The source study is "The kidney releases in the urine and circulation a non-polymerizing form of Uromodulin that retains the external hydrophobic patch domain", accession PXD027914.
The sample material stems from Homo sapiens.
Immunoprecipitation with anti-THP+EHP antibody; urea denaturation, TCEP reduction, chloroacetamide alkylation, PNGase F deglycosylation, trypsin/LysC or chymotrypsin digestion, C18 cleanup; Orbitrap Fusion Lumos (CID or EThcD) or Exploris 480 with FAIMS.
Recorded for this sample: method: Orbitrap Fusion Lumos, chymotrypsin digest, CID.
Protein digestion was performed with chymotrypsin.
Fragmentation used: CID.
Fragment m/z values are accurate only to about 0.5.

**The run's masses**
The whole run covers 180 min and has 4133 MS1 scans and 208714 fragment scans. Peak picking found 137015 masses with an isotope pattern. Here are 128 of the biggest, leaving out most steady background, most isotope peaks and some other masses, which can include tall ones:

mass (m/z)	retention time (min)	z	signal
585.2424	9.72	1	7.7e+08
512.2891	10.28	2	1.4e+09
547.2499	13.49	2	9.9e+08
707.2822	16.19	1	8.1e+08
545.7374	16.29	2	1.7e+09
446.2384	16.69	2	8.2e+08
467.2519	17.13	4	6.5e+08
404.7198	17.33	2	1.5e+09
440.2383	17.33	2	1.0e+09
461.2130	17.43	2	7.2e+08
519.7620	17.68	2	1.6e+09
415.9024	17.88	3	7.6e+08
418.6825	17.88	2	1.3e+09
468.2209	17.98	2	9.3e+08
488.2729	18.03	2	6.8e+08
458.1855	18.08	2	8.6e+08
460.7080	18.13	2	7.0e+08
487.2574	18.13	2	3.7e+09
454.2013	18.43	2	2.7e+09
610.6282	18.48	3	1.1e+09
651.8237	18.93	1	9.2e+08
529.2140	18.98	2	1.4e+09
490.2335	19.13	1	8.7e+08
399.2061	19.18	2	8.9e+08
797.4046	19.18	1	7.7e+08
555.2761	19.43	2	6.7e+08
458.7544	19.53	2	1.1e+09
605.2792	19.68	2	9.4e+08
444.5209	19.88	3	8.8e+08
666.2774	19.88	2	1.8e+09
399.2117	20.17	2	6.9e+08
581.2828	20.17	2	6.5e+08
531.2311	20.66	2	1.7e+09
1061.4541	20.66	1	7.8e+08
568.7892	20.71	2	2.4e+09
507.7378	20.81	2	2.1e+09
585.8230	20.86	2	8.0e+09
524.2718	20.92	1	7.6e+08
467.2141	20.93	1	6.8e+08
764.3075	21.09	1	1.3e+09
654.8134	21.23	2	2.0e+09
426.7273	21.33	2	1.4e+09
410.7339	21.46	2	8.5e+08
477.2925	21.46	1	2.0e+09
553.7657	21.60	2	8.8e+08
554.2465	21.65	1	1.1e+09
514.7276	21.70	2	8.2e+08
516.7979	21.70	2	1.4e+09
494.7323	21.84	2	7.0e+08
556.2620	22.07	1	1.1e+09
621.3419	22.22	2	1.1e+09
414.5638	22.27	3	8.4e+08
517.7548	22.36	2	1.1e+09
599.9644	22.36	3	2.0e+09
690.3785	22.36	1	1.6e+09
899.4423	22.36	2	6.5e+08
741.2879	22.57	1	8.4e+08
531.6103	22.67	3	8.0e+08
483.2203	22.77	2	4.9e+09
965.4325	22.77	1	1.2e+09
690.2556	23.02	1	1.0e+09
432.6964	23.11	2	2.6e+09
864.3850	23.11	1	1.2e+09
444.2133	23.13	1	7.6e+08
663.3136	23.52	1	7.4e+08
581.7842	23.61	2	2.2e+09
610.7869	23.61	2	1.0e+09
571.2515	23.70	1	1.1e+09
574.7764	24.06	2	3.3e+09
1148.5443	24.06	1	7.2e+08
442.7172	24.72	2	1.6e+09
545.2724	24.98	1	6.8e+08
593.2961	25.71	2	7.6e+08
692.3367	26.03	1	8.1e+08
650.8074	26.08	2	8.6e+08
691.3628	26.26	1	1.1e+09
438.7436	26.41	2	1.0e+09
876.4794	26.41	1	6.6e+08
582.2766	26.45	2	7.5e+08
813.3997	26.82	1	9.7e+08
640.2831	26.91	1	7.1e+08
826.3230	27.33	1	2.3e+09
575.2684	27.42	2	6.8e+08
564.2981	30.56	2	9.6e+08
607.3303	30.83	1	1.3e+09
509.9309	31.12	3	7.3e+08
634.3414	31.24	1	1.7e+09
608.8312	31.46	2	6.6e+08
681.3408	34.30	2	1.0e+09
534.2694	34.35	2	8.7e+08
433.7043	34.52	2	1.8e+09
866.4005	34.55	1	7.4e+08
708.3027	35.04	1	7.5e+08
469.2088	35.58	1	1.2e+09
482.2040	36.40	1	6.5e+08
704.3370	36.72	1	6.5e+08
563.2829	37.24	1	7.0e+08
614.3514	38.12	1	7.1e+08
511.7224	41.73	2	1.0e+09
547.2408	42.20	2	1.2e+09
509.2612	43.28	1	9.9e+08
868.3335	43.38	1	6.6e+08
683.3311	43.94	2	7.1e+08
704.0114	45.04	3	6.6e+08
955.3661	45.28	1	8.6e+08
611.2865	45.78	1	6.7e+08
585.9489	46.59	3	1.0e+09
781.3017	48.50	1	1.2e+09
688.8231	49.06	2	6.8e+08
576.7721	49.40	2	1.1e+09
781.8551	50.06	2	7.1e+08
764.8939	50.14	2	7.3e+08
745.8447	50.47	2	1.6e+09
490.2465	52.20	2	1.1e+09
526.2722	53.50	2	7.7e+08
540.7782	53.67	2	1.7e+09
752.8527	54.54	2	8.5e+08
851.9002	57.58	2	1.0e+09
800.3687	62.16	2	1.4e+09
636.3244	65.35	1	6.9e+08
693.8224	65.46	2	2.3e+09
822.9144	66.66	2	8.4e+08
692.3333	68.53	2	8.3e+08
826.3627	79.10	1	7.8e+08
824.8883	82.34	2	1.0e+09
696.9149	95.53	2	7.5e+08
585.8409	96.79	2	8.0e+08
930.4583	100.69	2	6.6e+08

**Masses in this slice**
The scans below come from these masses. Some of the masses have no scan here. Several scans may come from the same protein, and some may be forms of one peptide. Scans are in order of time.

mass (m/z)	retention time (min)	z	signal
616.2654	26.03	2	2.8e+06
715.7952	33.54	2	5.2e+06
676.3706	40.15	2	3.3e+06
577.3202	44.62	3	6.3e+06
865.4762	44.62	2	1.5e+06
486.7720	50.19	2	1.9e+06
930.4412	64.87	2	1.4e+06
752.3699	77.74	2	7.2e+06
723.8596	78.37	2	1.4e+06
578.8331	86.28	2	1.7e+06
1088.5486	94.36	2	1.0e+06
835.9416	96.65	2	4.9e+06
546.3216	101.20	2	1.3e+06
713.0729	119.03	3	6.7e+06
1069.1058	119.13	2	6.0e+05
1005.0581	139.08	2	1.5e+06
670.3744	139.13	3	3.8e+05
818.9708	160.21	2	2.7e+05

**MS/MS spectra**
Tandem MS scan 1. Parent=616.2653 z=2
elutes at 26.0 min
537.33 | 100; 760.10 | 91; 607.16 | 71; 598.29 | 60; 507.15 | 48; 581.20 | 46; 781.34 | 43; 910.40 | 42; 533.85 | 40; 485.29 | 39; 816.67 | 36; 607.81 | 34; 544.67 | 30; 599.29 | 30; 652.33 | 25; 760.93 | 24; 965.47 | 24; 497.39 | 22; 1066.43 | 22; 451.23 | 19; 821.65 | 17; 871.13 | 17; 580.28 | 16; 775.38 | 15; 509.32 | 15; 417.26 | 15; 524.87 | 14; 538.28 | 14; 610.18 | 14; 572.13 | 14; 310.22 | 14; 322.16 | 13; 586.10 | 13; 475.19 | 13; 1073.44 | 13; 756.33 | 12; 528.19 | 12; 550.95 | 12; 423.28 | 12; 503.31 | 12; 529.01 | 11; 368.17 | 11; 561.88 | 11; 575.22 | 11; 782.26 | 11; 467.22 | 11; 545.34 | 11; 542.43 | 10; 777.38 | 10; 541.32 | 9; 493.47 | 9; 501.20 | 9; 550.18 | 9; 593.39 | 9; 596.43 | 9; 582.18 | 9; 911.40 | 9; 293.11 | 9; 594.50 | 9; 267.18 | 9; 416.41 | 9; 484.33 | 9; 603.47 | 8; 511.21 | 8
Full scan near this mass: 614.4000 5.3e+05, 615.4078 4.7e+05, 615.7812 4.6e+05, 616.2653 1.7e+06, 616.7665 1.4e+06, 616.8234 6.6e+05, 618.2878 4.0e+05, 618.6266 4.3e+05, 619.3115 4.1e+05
Match: SAYEENN[+0.9840]RTF
Conf.: 95%
What each peak is:
267.18	y2
322.16	b3
423.28	y3
451.23	b4
533.85	b9²⁺
537.33	y8²⁺
538.28	y4
580.28	b5
607.16	precursor-H2O²⁺
652.33	y5
781.34	y6
782.26	y6 iso1
910.40	y7
911.40	y7 iso1
965.47	b8
1066.43	b9
1073.44	y8

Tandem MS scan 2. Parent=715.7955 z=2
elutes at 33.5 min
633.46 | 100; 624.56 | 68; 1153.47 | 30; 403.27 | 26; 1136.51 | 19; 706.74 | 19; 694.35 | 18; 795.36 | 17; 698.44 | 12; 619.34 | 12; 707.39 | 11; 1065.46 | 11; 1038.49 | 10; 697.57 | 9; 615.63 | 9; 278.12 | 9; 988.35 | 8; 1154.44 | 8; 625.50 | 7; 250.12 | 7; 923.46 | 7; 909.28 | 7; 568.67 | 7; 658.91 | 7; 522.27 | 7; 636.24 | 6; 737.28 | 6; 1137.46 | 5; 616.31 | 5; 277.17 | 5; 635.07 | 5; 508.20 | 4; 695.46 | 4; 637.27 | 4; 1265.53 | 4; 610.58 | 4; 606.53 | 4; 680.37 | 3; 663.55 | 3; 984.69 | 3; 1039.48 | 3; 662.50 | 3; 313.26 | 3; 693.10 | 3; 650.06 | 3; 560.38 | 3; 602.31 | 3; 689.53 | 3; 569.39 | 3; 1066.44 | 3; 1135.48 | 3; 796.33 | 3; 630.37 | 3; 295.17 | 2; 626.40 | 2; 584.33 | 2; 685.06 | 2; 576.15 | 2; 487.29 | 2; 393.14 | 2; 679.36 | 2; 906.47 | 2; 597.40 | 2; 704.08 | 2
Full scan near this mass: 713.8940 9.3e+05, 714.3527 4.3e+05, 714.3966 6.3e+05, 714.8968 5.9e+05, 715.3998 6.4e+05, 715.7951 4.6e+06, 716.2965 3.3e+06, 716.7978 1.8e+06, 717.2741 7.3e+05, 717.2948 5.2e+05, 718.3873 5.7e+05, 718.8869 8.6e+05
Match: NYDN[+0.9840]QTGDRAEF
Conf.: 99%
What each peak is:
250.12	a2
277.17	y2-H2O
278.12	b2
295.17	y2
393.14	b3
508.20	b4
522.27	y4
619.34	y5-H2O or b5-NH3
624.56	b11-H2O²⁺
633.46	b11²⁺
636.24	b5
637.27	y5
658.91	y11²⁺
694.35	y6
695.46	y6 iso1
706.74	precursor-H2O²⁺
737.28	b6
795.36	y7
796.33	y7 iso1
906.47	y8-NH3
909.28	b8
923.46	y8
1038.49	y9
1039.48	y9 iso1
1065.46	b9
1066.44	b9 iso1
1135.48	y10-H2O
1136.51	b10
1137.46	b10 iso1
1153.47	y10
1154.44	y10 iso1
1265.53	b11

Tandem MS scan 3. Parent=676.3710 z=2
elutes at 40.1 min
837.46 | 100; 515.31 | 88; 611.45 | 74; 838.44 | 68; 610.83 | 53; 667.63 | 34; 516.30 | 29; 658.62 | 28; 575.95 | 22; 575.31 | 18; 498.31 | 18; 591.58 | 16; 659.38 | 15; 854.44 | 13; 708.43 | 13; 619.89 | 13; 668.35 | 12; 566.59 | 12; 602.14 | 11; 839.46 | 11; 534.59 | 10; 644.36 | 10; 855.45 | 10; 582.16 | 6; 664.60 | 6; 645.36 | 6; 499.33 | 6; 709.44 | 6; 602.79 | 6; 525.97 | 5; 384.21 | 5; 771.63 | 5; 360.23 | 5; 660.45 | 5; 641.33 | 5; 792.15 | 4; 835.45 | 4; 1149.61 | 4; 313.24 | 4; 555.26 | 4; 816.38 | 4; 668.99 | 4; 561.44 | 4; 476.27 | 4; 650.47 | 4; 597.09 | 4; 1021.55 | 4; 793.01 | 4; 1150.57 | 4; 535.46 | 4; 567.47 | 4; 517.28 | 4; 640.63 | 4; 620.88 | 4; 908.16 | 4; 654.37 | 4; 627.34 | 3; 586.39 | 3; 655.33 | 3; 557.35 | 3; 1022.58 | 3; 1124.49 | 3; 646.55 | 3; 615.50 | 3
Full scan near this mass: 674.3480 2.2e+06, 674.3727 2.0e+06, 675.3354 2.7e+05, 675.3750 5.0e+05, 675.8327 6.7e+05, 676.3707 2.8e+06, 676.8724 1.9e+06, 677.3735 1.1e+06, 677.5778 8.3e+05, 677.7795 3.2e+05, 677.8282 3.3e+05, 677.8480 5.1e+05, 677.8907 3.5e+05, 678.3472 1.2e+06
Match: AVNGRPLEPSQAL
Conf.: 99%
What each peak is:
313.24	y3-H2O
498.31	b5
499.33	b5 iso1
515.31	y5
516.30	y5 iso1
534.59	y10²⁺
575.31	b11²⁺
591.58	y11²⁺
610.83	b12²⁺
627.34	y6-NH3
644.36	y6
667.63	precursor-H2O²⁺
668.35	precursor-NH3²⁺
708.43	b7
709.44	b7 iso1
837.46	b8
838.44	b8 iso1
854.44	y8
1021.55	b10
1149.61	b11
1150.57	b11 iso1

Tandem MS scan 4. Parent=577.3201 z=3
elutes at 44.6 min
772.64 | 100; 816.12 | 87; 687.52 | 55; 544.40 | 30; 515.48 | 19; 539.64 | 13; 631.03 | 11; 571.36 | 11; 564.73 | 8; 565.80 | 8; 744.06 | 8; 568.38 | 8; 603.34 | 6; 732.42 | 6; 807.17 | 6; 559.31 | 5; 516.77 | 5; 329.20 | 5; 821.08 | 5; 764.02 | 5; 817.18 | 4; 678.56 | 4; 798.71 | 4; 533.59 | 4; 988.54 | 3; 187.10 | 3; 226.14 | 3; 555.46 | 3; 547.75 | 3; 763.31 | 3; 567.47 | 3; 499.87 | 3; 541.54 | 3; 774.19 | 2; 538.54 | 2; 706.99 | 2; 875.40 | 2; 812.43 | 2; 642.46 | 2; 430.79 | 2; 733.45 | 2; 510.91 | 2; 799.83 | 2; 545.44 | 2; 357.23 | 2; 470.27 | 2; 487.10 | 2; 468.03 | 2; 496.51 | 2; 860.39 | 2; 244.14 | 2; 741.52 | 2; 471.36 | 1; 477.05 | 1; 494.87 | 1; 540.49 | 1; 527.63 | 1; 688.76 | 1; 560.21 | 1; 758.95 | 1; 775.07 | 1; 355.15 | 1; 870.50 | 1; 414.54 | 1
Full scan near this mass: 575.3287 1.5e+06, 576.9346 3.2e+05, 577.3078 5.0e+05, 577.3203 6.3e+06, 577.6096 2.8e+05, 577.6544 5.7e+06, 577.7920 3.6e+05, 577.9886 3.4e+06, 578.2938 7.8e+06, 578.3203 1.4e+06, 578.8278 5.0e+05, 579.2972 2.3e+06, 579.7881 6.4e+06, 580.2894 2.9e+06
Match: VSGILDREKEERVSL
Conf.: 99%
What each peak is:
187.10	b2
226.14	b3-H2O
499.87	b9²⁺
515.48	y13³⁺
544.40	y14³⁺
571.36	precursor-H2O³⁺
603.34	y5
631.03	y10²⁺
687.52	y11²⁺
706.99	b12²⁺
732.42	y6
733.45	y6 iso1
744.06	y12²⁺
772.64	y13²⁺
816.12	y14²⁺

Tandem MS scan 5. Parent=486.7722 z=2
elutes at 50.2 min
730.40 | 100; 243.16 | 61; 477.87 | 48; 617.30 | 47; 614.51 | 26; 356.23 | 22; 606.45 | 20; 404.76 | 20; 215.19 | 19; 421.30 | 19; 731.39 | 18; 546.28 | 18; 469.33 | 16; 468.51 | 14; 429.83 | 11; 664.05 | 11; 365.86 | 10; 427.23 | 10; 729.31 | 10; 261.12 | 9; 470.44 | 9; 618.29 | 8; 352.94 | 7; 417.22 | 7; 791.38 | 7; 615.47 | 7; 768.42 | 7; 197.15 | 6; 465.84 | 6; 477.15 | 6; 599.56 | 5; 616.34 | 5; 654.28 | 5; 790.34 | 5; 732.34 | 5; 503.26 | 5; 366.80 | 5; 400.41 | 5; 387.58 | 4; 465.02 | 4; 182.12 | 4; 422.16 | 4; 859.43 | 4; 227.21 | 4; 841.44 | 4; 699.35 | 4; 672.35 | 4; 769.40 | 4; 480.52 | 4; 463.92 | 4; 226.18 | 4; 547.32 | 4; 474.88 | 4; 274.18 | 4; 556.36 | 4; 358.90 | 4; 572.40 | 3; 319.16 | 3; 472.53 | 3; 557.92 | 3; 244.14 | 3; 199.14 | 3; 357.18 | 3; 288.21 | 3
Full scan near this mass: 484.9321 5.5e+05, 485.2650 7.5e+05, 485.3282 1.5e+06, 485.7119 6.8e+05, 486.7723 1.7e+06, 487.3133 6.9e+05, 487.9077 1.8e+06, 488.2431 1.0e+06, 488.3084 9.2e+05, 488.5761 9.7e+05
Match: LEIAEERL
Conf.: 99%
What each peak is:
215.19	a2
243.16	b2
288.21	y2
356.23	b3
357.18	b3 iso1
365.86	y6²⁺
417.22	y3
421.30	b7²⁺ or y7-H2O²⁺
427.23	b4
477.87	precursor-H2O²⁺
546.28	y4
547.32	y4 iso1
556.36	b5
617.30	y5
618.29	y5 iso1
730.40	y6
731.39	y6 iso1
859.43	y7

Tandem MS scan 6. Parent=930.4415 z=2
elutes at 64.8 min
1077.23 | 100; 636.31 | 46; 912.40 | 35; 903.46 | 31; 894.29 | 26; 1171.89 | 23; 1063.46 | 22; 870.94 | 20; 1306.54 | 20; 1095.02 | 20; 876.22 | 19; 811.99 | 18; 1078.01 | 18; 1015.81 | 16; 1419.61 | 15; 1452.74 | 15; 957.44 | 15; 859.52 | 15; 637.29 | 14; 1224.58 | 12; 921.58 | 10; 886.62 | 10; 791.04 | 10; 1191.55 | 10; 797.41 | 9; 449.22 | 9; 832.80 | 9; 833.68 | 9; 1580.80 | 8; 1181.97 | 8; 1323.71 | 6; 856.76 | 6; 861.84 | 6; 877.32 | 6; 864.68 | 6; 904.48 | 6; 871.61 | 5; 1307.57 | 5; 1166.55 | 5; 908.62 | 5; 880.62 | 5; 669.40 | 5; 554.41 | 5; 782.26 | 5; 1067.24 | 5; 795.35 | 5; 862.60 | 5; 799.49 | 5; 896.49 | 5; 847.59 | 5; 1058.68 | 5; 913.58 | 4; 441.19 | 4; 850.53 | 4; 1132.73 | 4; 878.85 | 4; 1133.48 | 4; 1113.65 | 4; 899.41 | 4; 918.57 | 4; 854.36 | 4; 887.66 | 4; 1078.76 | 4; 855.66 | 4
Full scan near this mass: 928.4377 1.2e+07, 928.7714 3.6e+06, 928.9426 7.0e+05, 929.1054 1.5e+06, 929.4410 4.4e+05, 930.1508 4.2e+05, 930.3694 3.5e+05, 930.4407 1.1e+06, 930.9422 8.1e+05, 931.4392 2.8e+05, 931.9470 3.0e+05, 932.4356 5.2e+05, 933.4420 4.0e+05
Match: AAQGILDQC[+57.0215]PRLEGAC[+57.0215]T
Conf.: 99%
What each peak is:
441.19	b5
554.41	b6
669.40	b7
791.04	b15²⁺
795.35	y14²⁺
797.41	b8
859.52	y15²⁺
870.94	b16²⁺
903.46	y8
904.48	y8 iso1
921.58	precursor-H2O²⁺
957.44	b9
1063.46	y9
1191.55	y10
1306.54	y11
1307.57	y11 iso1
1323.71	b12
1419.61	y12
1452.74	b13
1580.80	b15

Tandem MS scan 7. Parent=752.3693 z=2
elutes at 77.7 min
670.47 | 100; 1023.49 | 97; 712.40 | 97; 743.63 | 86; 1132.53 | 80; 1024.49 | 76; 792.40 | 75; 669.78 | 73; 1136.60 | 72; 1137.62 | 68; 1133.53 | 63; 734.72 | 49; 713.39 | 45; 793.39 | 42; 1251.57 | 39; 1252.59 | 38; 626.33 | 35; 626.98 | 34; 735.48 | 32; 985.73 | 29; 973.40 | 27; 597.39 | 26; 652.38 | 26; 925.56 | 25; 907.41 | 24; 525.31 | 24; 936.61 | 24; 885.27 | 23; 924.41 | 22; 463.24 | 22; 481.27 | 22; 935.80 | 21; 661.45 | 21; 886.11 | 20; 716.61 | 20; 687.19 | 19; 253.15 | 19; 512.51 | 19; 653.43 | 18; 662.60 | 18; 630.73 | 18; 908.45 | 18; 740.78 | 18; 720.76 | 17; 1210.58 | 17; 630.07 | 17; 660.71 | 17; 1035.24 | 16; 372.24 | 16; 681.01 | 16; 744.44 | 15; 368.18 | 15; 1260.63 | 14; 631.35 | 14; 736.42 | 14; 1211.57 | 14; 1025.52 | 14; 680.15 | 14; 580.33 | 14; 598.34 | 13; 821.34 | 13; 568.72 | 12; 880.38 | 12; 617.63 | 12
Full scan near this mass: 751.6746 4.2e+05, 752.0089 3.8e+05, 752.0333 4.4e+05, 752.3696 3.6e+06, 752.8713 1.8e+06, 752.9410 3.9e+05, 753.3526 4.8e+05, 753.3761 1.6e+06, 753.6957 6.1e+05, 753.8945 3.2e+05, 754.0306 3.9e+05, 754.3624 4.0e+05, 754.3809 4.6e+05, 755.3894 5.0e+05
Match: GSVKPQDPDVLDSF
Conf.: 99%
What each peak is:
253.15	y2
368.18	y3
372.24	b4
463.24	y4-H2O
481.27	y4
580.33	y5 or b6-NH3
597.39	b6
598.34	b6 iso1
626.33	b12²⁺
630.73	y11²⁺
712.40	b7
713.39	b7 iso1
743.63	precursor-H2O²⁺
792.40	y7
793.39	y7 iso1
907.41	y8
908.45	y8 iso1
924.41	b9
1023.49	b10
1024.49	b10 iso1
1132.53	y10
1133.53	y10 iso1
1136.60	b11
1251.57	b12
1252.59	b12 iso1
1260.63	y11

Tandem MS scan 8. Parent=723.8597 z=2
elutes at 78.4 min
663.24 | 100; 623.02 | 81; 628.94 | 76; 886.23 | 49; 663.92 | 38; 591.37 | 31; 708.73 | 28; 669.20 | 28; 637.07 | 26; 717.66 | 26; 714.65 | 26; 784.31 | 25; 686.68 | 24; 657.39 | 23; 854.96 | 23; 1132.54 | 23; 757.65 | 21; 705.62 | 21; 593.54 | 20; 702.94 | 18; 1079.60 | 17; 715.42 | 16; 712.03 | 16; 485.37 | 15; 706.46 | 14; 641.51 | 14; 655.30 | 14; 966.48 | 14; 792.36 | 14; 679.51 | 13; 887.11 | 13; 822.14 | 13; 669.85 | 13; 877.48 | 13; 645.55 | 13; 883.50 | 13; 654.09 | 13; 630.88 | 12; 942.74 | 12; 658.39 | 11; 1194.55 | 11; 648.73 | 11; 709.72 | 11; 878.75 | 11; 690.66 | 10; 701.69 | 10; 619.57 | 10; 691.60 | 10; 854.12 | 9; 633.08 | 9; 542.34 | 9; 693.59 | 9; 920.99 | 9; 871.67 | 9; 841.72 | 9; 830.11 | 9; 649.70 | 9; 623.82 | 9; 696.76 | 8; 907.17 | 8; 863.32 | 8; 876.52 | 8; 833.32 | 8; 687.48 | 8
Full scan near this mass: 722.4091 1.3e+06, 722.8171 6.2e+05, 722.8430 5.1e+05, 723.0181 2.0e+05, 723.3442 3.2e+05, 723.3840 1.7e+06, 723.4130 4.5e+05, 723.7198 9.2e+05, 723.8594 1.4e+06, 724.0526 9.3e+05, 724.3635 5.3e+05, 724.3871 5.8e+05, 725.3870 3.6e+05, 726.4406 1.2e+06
Against scan 7, this peptide measures about 57.02 Da lighter. The peaks in common include scan 7's y7 and y10. Moved by the same mass: scan 7's b7 to 655.30 (b6 here), b10 to 966.48 (b9 here), b11 to 1079.60 (b10 here), b12 to 1194.55 (b11 here).
Match: SVKPQDPDVLDSF
Conf.: 90%
What each peak is:
655.30	b6
792.36	y7
966.48	b9
1079.60	b10
1132.54	y10
1194.55	b11

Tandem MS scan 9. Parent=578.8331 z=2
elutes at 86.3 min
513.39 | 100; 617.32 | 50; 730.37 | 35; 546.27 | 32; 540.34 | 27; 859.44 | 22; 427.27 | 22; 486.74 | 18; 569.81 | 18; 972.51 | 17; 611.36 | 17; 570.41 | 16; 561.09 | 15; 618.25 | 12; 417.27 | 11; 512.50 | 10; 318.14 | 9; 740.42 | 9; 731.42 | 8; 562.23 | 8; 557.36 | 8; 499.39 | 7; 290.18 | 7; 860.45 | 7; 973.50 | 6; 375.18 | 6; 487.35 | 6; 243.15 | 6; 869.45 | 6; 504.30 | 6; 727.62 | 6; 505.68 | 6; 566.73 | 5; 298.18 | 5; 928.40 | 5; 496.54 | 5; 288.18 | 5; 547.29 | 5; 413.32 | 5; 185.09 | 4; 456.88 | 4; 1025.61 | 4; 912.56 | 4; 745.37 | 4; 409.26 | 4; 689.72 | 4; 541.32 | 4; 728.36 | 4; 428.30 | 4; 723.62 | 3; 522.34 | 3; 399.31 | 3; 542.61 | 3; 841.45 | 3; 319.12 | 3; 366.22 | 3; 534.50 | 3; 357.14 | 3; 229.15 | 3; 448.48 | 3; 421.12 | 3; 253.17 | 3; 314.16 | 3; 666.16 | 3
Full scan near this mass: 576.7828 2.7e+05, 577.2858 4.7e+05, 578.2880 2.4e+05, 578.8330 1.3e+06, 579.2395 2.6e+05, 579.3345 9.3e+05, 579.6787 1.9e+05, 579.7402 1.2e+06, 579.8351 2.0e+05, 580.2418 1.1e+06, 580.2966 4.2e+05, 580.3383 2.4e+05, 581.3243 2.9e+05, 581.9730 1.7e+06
Relative to scan 5, this peptide measures about 184.12 Da heavier. The peaks in common include scan 5's y2, y3, y4, y5, y6 and y7. Moved by the same mass: scan 5's b2 to 427.27 (b4 here), b3 to 540.34 (b5 here), b4 to 611.36 (b6 here), b5 to 740.42 (b7 here).
Match: LALEIAEERL
Conf.: 99%
What each peak is:
185.09	b2
288.18	y2
298.18	b3
409.26	b4-H2O
417.27	y3
427.27	b4
428.30	b4 iso1
486.74	y8²⁺
513.39	b9²⁺ or y9-H2O²⁺
540.34	b5
541.32	b5 iso1
546.27	y4
547.29	y4 iso1
569.81	precursor-H2O²⁺
611.36	b6
617.32	y5
618.25	y5 iso1
730.37	y6
731.42	y6 iso1
740.42	b7
859.44	y7
860.45	y7 iso1
869.45	b8
972.51	y8
973.50	y8 iso1

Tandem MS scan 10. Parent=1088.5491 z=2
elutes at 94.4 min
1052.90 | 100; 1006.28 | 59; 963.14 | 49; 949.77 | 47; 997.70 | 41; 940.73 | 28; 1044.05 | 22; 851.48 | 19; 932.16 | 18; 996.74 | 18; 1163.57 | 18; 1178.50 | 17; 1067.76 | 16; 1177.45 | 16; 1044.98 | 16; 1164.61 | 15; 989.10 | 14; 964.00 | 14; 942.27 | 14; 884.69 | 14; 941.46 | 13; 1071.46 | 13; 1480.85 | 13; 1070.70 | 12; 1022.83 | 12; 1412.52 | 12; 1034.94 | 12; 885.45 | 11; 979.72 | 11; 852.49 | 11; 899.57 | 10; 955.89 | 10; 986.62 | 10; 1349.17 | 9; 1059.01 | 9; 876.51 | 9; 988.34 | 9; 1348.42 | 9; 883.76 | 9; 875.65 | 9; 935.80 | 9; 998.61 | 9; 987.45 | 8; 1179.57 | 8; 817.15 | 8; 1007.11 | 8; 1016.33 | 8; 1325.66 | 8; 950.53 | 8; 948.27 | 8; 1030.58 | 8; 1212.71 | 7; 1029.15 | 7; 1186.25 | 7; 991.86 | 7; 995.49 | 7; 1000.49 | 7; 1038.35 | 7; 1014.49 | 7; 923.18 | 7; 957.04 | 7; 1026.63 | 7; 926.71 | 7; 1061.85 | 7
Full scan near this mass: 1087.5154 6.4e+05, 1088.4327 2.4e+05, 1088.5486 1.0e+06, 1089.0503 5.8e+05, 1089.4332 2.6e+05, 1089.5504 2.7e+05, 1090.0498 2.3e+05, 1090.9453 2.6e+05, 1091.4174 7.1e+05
Match: ITVIDQNDNPSQSRTVEIF
Conf.: 99%
What each peak is:
851.48	y7
852.49	y7 iso1
875.65	y15²⁺
899.57	b8
932.16	y16²⁺
949.77	b17²⁺
979.72	y8
995.49	b9-H2O
1006.28	b18²⁺
1163.57	y10
1164.61	y10 iso1
1325.66	b12
1412.52	b13

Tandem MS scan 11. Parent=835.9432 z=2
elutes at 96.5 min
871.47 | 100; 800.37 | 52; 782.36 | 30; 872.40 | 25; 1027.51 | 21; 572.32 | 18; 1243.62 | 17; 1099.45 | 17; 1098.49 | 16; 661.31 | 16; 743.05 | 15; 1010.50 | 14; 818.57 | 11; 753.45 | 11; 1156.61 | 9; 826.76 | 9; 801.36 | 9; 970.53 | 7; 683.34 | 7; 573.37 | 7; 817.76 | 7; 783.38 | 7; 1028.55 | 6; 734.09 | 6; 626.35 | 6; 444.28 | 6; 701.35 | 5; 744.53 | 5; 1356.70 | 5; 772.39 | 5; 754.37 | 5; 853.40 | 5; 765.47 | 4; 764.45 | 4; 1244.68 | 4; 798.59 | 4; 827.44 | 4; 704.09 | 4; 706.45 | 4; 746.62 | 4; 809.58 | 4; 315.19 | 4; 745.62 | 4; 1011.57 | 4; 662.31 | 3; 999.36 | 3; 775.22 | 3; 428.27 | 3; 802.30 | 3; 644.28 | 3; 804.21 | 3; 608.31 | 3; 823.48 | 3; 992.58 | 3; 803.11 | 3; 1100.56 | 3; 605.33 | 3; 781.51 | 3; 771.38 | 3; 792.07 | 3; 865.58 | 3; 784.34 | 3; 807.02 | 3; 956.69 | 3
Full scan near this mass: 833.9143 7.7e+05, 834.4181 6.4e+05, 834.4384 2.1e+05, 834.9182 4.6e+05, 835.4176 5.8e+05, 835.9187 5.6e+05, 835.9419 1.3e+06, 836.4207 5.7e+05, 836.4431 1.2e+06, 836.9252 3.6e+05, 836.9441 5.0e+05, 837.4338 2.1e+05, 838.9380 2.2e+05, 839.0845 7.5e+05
Match: SVQISEGVPIGTHVTF
Conf.: 99%
What each peak is:
315.19	b3
428.27	b4
626.35	b6-H2O
644.28	b6
661.31	y6
662.31	y6 iso1
683.34	b7-H2O
701.35	b7
743.05	y14²⁺
753.45	b15²⁺
772.39	a8
782.36	b8-H2O
800.37	b8
801.36	b8 iso1
826.76	precursor-H2O²⁺
853.40	y8-H2O
871.47	y8
872.40	y8 iso1
970.53	y9
992.58	b10-H2O
1010.50	b10
1011.57	b10 iso1
1027.51	y10
1028.55	y10 iso1
1156.61	y11
1243.62	y12
1244.68	y12 iso1
1356.70	y13

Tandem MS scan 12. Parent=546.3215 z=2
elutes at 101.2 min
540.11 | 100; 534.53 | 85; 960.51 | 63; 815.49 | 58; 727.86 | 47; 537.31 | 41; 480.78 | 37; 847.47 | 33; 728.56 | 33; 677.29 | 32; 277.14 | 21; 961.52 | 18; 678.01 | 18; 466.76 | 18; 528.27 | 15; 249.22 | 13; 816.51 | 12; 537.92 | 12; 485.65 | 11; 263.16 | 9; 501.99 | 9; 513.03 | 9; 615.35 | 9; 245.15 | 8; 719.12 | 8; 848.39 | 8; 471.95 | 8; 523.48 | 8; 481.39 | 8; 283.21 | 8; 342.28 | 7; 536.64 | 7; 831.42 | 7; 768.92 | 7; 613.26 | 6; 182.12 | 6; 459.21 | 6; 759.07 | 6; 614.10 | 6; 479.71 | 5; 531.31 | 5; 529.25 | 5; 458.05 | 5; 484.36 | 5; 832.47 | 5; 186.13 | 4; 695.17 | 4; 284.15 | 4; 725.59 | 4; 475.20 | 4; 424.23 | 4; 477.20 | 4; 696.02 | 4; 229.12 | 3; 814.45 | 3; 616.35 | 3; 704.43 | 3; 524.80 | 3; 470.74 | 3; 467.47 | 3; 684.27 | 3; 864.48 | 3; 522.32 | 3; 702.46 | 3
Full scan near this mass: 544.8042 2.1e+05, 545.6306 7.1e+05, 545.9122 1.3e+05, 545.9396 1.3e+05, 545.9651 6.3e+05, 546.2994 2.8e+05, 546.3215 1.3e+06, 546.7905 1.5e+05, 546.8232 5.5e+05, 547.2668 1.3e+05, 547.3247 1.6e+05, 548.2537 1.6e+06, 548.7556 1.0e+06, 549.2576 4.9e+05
Match: FESIKEILL
Conf.: 98%
What each peak is:
245.15	y2
249.22	a2
277.14	b2
459.21	b4-H2O
477.20	b4
480.78	b8²⁺
537.31	precursor-H2O²⁺
615.35	y5
616.35	y5 iso1
728.56	y6
815.49	y7
816.51	y7 iso1
847.47	b7
848.39	b7 iso1
960.51	b8
961.52	b8 iso1

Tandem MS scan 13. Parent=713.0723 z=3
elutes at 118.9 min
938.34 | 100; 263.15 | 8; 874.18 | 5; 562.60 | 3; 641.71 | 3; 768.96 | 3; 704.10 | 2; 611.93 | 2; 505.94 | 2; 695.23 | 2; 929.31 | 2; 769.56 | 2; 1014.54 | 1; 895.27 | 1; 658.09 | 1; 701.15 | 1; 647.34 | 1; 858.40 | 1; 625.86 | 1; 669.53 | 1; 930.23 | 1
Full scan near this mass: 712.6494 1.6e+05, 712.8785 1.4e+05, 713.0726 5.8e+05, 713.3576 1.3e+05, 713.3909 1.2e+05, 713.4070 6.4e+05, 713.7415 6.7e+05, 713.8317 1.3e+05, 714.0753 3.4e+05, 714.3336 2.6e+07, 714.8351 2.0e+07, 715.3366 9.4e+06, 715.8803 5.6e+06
Match: KSRESLPVIIVANEPLQPF
Conf.: 99%
What each peak is:
263.15	y2
505.94	b9²⁺
562.60	b10²⁺
768.96	b14²⁺
874.18	b16²⁺
938.34	b17²⁺
1014.54	y9

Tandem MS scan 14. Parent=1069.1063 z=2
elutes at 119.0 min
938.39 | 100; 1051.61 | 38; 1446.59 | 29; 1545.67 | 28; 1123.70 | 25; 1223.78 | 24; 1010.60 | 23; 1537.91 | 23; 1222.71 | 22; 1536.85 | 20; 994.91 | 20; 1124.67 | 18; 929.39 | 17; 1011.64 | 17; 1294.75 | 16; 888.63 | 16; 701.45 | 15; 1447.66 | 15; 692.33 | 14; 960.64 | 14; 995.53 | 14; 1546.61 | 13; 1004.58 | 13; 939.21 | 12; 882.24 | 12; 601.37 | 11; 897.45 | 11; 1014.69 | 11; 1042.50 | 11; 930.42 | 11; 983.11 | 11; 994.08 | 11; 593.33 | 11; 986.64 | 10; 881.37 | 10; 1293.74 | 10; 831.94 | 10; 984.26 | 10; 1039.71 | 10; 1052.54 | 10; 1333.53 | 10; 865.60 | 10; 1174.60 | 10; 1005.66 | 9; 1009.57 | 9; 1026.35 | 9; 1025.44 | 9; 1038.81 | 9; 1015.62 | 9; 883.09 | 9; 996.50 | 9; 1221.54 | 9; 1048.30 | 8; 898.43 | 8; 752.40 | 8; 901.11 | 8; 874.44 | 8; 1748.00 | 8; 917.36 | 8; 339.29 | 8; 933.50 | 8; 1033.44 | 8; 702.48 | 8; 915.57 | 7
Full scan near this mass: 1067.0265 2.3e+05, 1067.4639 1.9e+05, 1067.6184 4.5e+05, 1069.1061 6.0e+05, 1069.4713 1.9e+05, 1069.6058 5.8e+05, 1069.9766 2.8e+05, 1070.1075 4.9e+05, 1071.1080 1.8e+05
Match: KSRESLPVIIVANEPLQPF
Conf.: 99%
What each peak is:
601.37	y5
701.45	b6
702.48	b6 iso1
897.45	b8 or y8-H2O
915.57	y8
938.39	b17²⁺
986.64	b18²⁺
1010.60	b9
1011.64	b9 iso1
1123.70	b10
1124.67	b10 iso1
1222.71	b11
1293.74	b12
1536.85	b14
1537.91	b14 iso1
1748.00	y16-H2O

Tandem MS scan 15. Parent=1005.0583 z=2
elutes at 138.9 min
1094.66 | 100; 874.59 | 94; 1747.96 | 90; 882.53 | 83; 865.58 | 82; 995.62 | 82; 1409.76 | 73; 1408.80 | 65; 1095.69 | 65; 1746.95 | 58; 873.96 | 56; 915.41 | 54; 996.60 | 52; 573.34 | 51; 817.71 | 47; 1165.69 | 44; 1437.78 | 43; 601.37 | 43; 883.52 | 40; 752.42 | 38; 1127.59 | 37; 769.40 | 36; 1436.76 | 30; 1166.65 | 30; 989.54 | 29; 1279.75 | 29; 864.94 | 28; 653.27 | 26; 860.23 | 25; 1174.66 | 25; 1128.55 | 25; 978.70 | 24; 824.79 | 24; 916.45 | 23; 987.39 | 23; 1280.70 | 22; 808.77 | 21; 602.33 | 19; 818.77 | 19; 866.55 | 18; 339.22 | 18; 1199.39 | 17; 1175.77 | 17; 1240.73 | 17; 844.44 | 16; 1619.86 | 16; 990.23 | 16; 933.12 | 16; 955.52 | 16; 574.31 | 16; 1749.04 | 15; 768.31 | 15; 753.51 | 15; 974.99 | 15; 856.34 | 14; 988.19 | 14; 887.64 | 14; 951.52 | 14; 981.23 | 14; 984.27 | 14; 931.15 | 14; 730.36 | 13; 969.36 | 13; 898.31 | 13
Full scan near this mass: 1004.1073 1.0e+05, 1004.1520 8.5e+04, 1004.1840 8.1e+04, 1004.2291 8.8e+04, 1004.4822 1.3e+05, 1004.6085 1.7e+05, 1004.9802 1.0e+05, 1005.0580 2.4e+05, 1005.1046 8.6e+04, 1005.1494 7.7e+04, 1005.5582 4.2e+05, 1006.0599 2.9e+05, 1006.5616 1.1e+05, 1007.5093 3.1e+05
Relative to scan 14, the neutral mass is about 128.10 Da lighter. Recurring here: that scan's y5 and y8. Moved by the same mass: scan 14's b6 to 573.34 (b5 here), b9 to 882.53 (b8 here), b10 to 995.62 (b9 here), b11 to 1094.66 (b10 here), b12 to 1165.69 (b11 here).
Match: SRESLPVIIVANEPLQPF
Conf.: 99%
What each peak is:
573.34	b5
574.31	b5 iso1
601.37	y5
602.33	y5 iso1
653.27	b6-NH3
730.36	y6
752.42	b7-NH3
753.51	b7-NH3 iso1
769.40	b7
844.44	y7
873.96	b16²⁺
882.53	b8
883.52	b8 iso1
915.41	y8
916.45	y8 iso1
995.62	b9
1094.66	b10
1095.69	b10 iso1
1127.59	y10
1128.55	y10 iso1
1165.69	b11
1166.65	b11 iso1
1240.73	y11
1279.75	b12
1280.70	b12 iso1
1408.80	b13
1436.76	y13
1619.86	y15-NH3
1746.95	b16

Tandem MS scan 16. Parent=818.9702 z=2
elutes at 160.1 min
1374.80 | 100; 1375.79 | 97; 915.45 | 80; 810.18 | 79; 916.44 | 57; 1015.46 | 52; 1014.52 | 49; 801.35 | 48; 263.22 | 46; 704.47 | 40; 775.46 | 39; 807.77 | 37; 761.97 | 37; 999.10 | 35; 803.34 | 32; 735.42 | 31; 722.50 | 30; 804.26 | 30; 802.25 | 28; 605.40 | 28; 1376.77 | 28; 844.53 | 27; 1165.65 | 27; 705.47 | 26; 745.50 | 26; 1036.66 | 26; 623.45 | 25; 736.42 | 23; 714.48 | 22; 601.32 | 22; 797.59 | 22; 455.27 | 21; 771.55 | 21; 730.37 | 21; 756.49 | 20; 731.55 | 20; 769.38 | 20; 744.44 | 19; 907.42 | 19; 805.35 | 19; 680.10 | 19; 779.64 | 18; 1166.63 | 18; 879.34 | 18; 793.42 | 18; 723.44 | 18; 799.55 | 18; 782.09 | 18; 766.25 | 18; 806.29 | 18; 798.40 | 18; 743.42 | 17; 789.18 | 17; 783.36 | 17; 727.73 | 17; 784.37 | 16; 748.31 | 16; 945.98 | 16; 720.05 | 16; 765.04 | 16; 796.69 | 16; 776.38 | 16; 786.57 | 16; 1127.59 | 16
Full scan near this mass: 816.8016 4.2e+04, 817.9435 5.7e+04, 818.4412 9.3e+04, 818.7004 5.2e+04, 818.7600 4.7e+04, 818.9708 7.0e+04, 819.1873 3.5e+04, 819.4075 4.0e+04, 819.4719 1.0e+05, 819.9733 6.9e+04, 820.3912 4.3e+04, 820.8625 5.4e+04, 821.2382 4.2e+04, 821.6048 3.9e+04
Relative to scan 15, this peptide measures about 372.18 Da lighter. Shared peaks include scan 15's y5, y6, y7, y8 and y10. Moved by the same mass: that scan's b9 to 623.45 (b6 here), b10 to 722.50 (b7 here), b11 to 793.42 (b8 here), b12 to 907.42 (b9 here), b13 to 1036.66 (b10 here).
Match: SLPVIIVANEPLQPF
Conf.: 99%
What each peak is:
263.22	y2
601.32	y5
605.40	b6-H2O
623.45	b6
704.47	b7-H2O
722.50	b7
723.44	b7 iso1
730.37	y6
775.46	b8-H2O
776.38	b8-H2O iso1
793.42	b8
810.18	precursor-H2O²⁺
844.53	y7
907.42	b9
915.45	y8
916.44	y8 iso1
1014.52	y9
1036.66	b10
1127.59	y10
1374.80	b13
1375.79	b13 iso1

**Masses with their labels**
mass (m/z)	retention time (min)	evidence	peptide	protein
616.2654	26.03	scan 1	SAYEENN[+0.9840]RTF	FAT4
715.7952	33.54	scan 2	NYDN[+0.9840]QTGDRAEF	FAT4
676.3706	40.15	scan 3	AVNGRPLEPSQAL	FAT4
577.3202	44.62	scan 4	VSGILDREKEERVSL	FAT4
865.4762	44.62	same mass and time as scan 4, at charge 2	VSGILDREKEERVSL	FAT4
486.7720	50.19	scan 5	LEIAEERL	FAT4
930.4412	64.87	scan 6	AAQGILDQC[+57.0215]PRLEGAC[+57.0215]T	FAT4
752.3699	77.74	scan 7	GSVKPQDPDVLDSF	FAT4
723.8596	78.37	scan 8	SVKPQDPDVLDSF	FAT4
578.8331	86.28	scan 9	LALEIAEERL	FAT4
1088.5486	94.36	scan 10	ITVIDQNDNPSQSRTVEIF	FAT4
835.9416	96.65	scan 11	SVQISEGVPIGTHVTF	FAT4
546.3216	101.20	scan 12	FESIKEILL	FAT4
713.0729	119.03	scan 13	KSRESLPVIIVANEPLQPF	FAT4
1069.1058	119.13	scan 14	KSRESLPVIIVANEPLQPF	FAT4
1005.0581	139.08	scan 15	SRESLPVIIVANEPLQPF	FAT4
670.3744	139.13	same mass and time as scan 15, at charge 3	SRESLPVIIVANEPLQPF	FAT4
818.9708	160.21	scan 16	SLPVIIVANEPLQPF	FAT4

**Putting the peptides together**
- Scans 1, 2, 3, 4, 5, 6, 7, 8, 9, 10, 11, 12, 13, 14, 15 and 16: 15 peptides of Protocadherin Fat 4 (FAT4, Q6V0I7). These scans cover residues 3357-3371, 3410-3425, 3602-3620, 3634-3647, 3752-3761, 3783-3791, 3828-3846, 4014-4035 and 4138-4167 of its 4981 residues.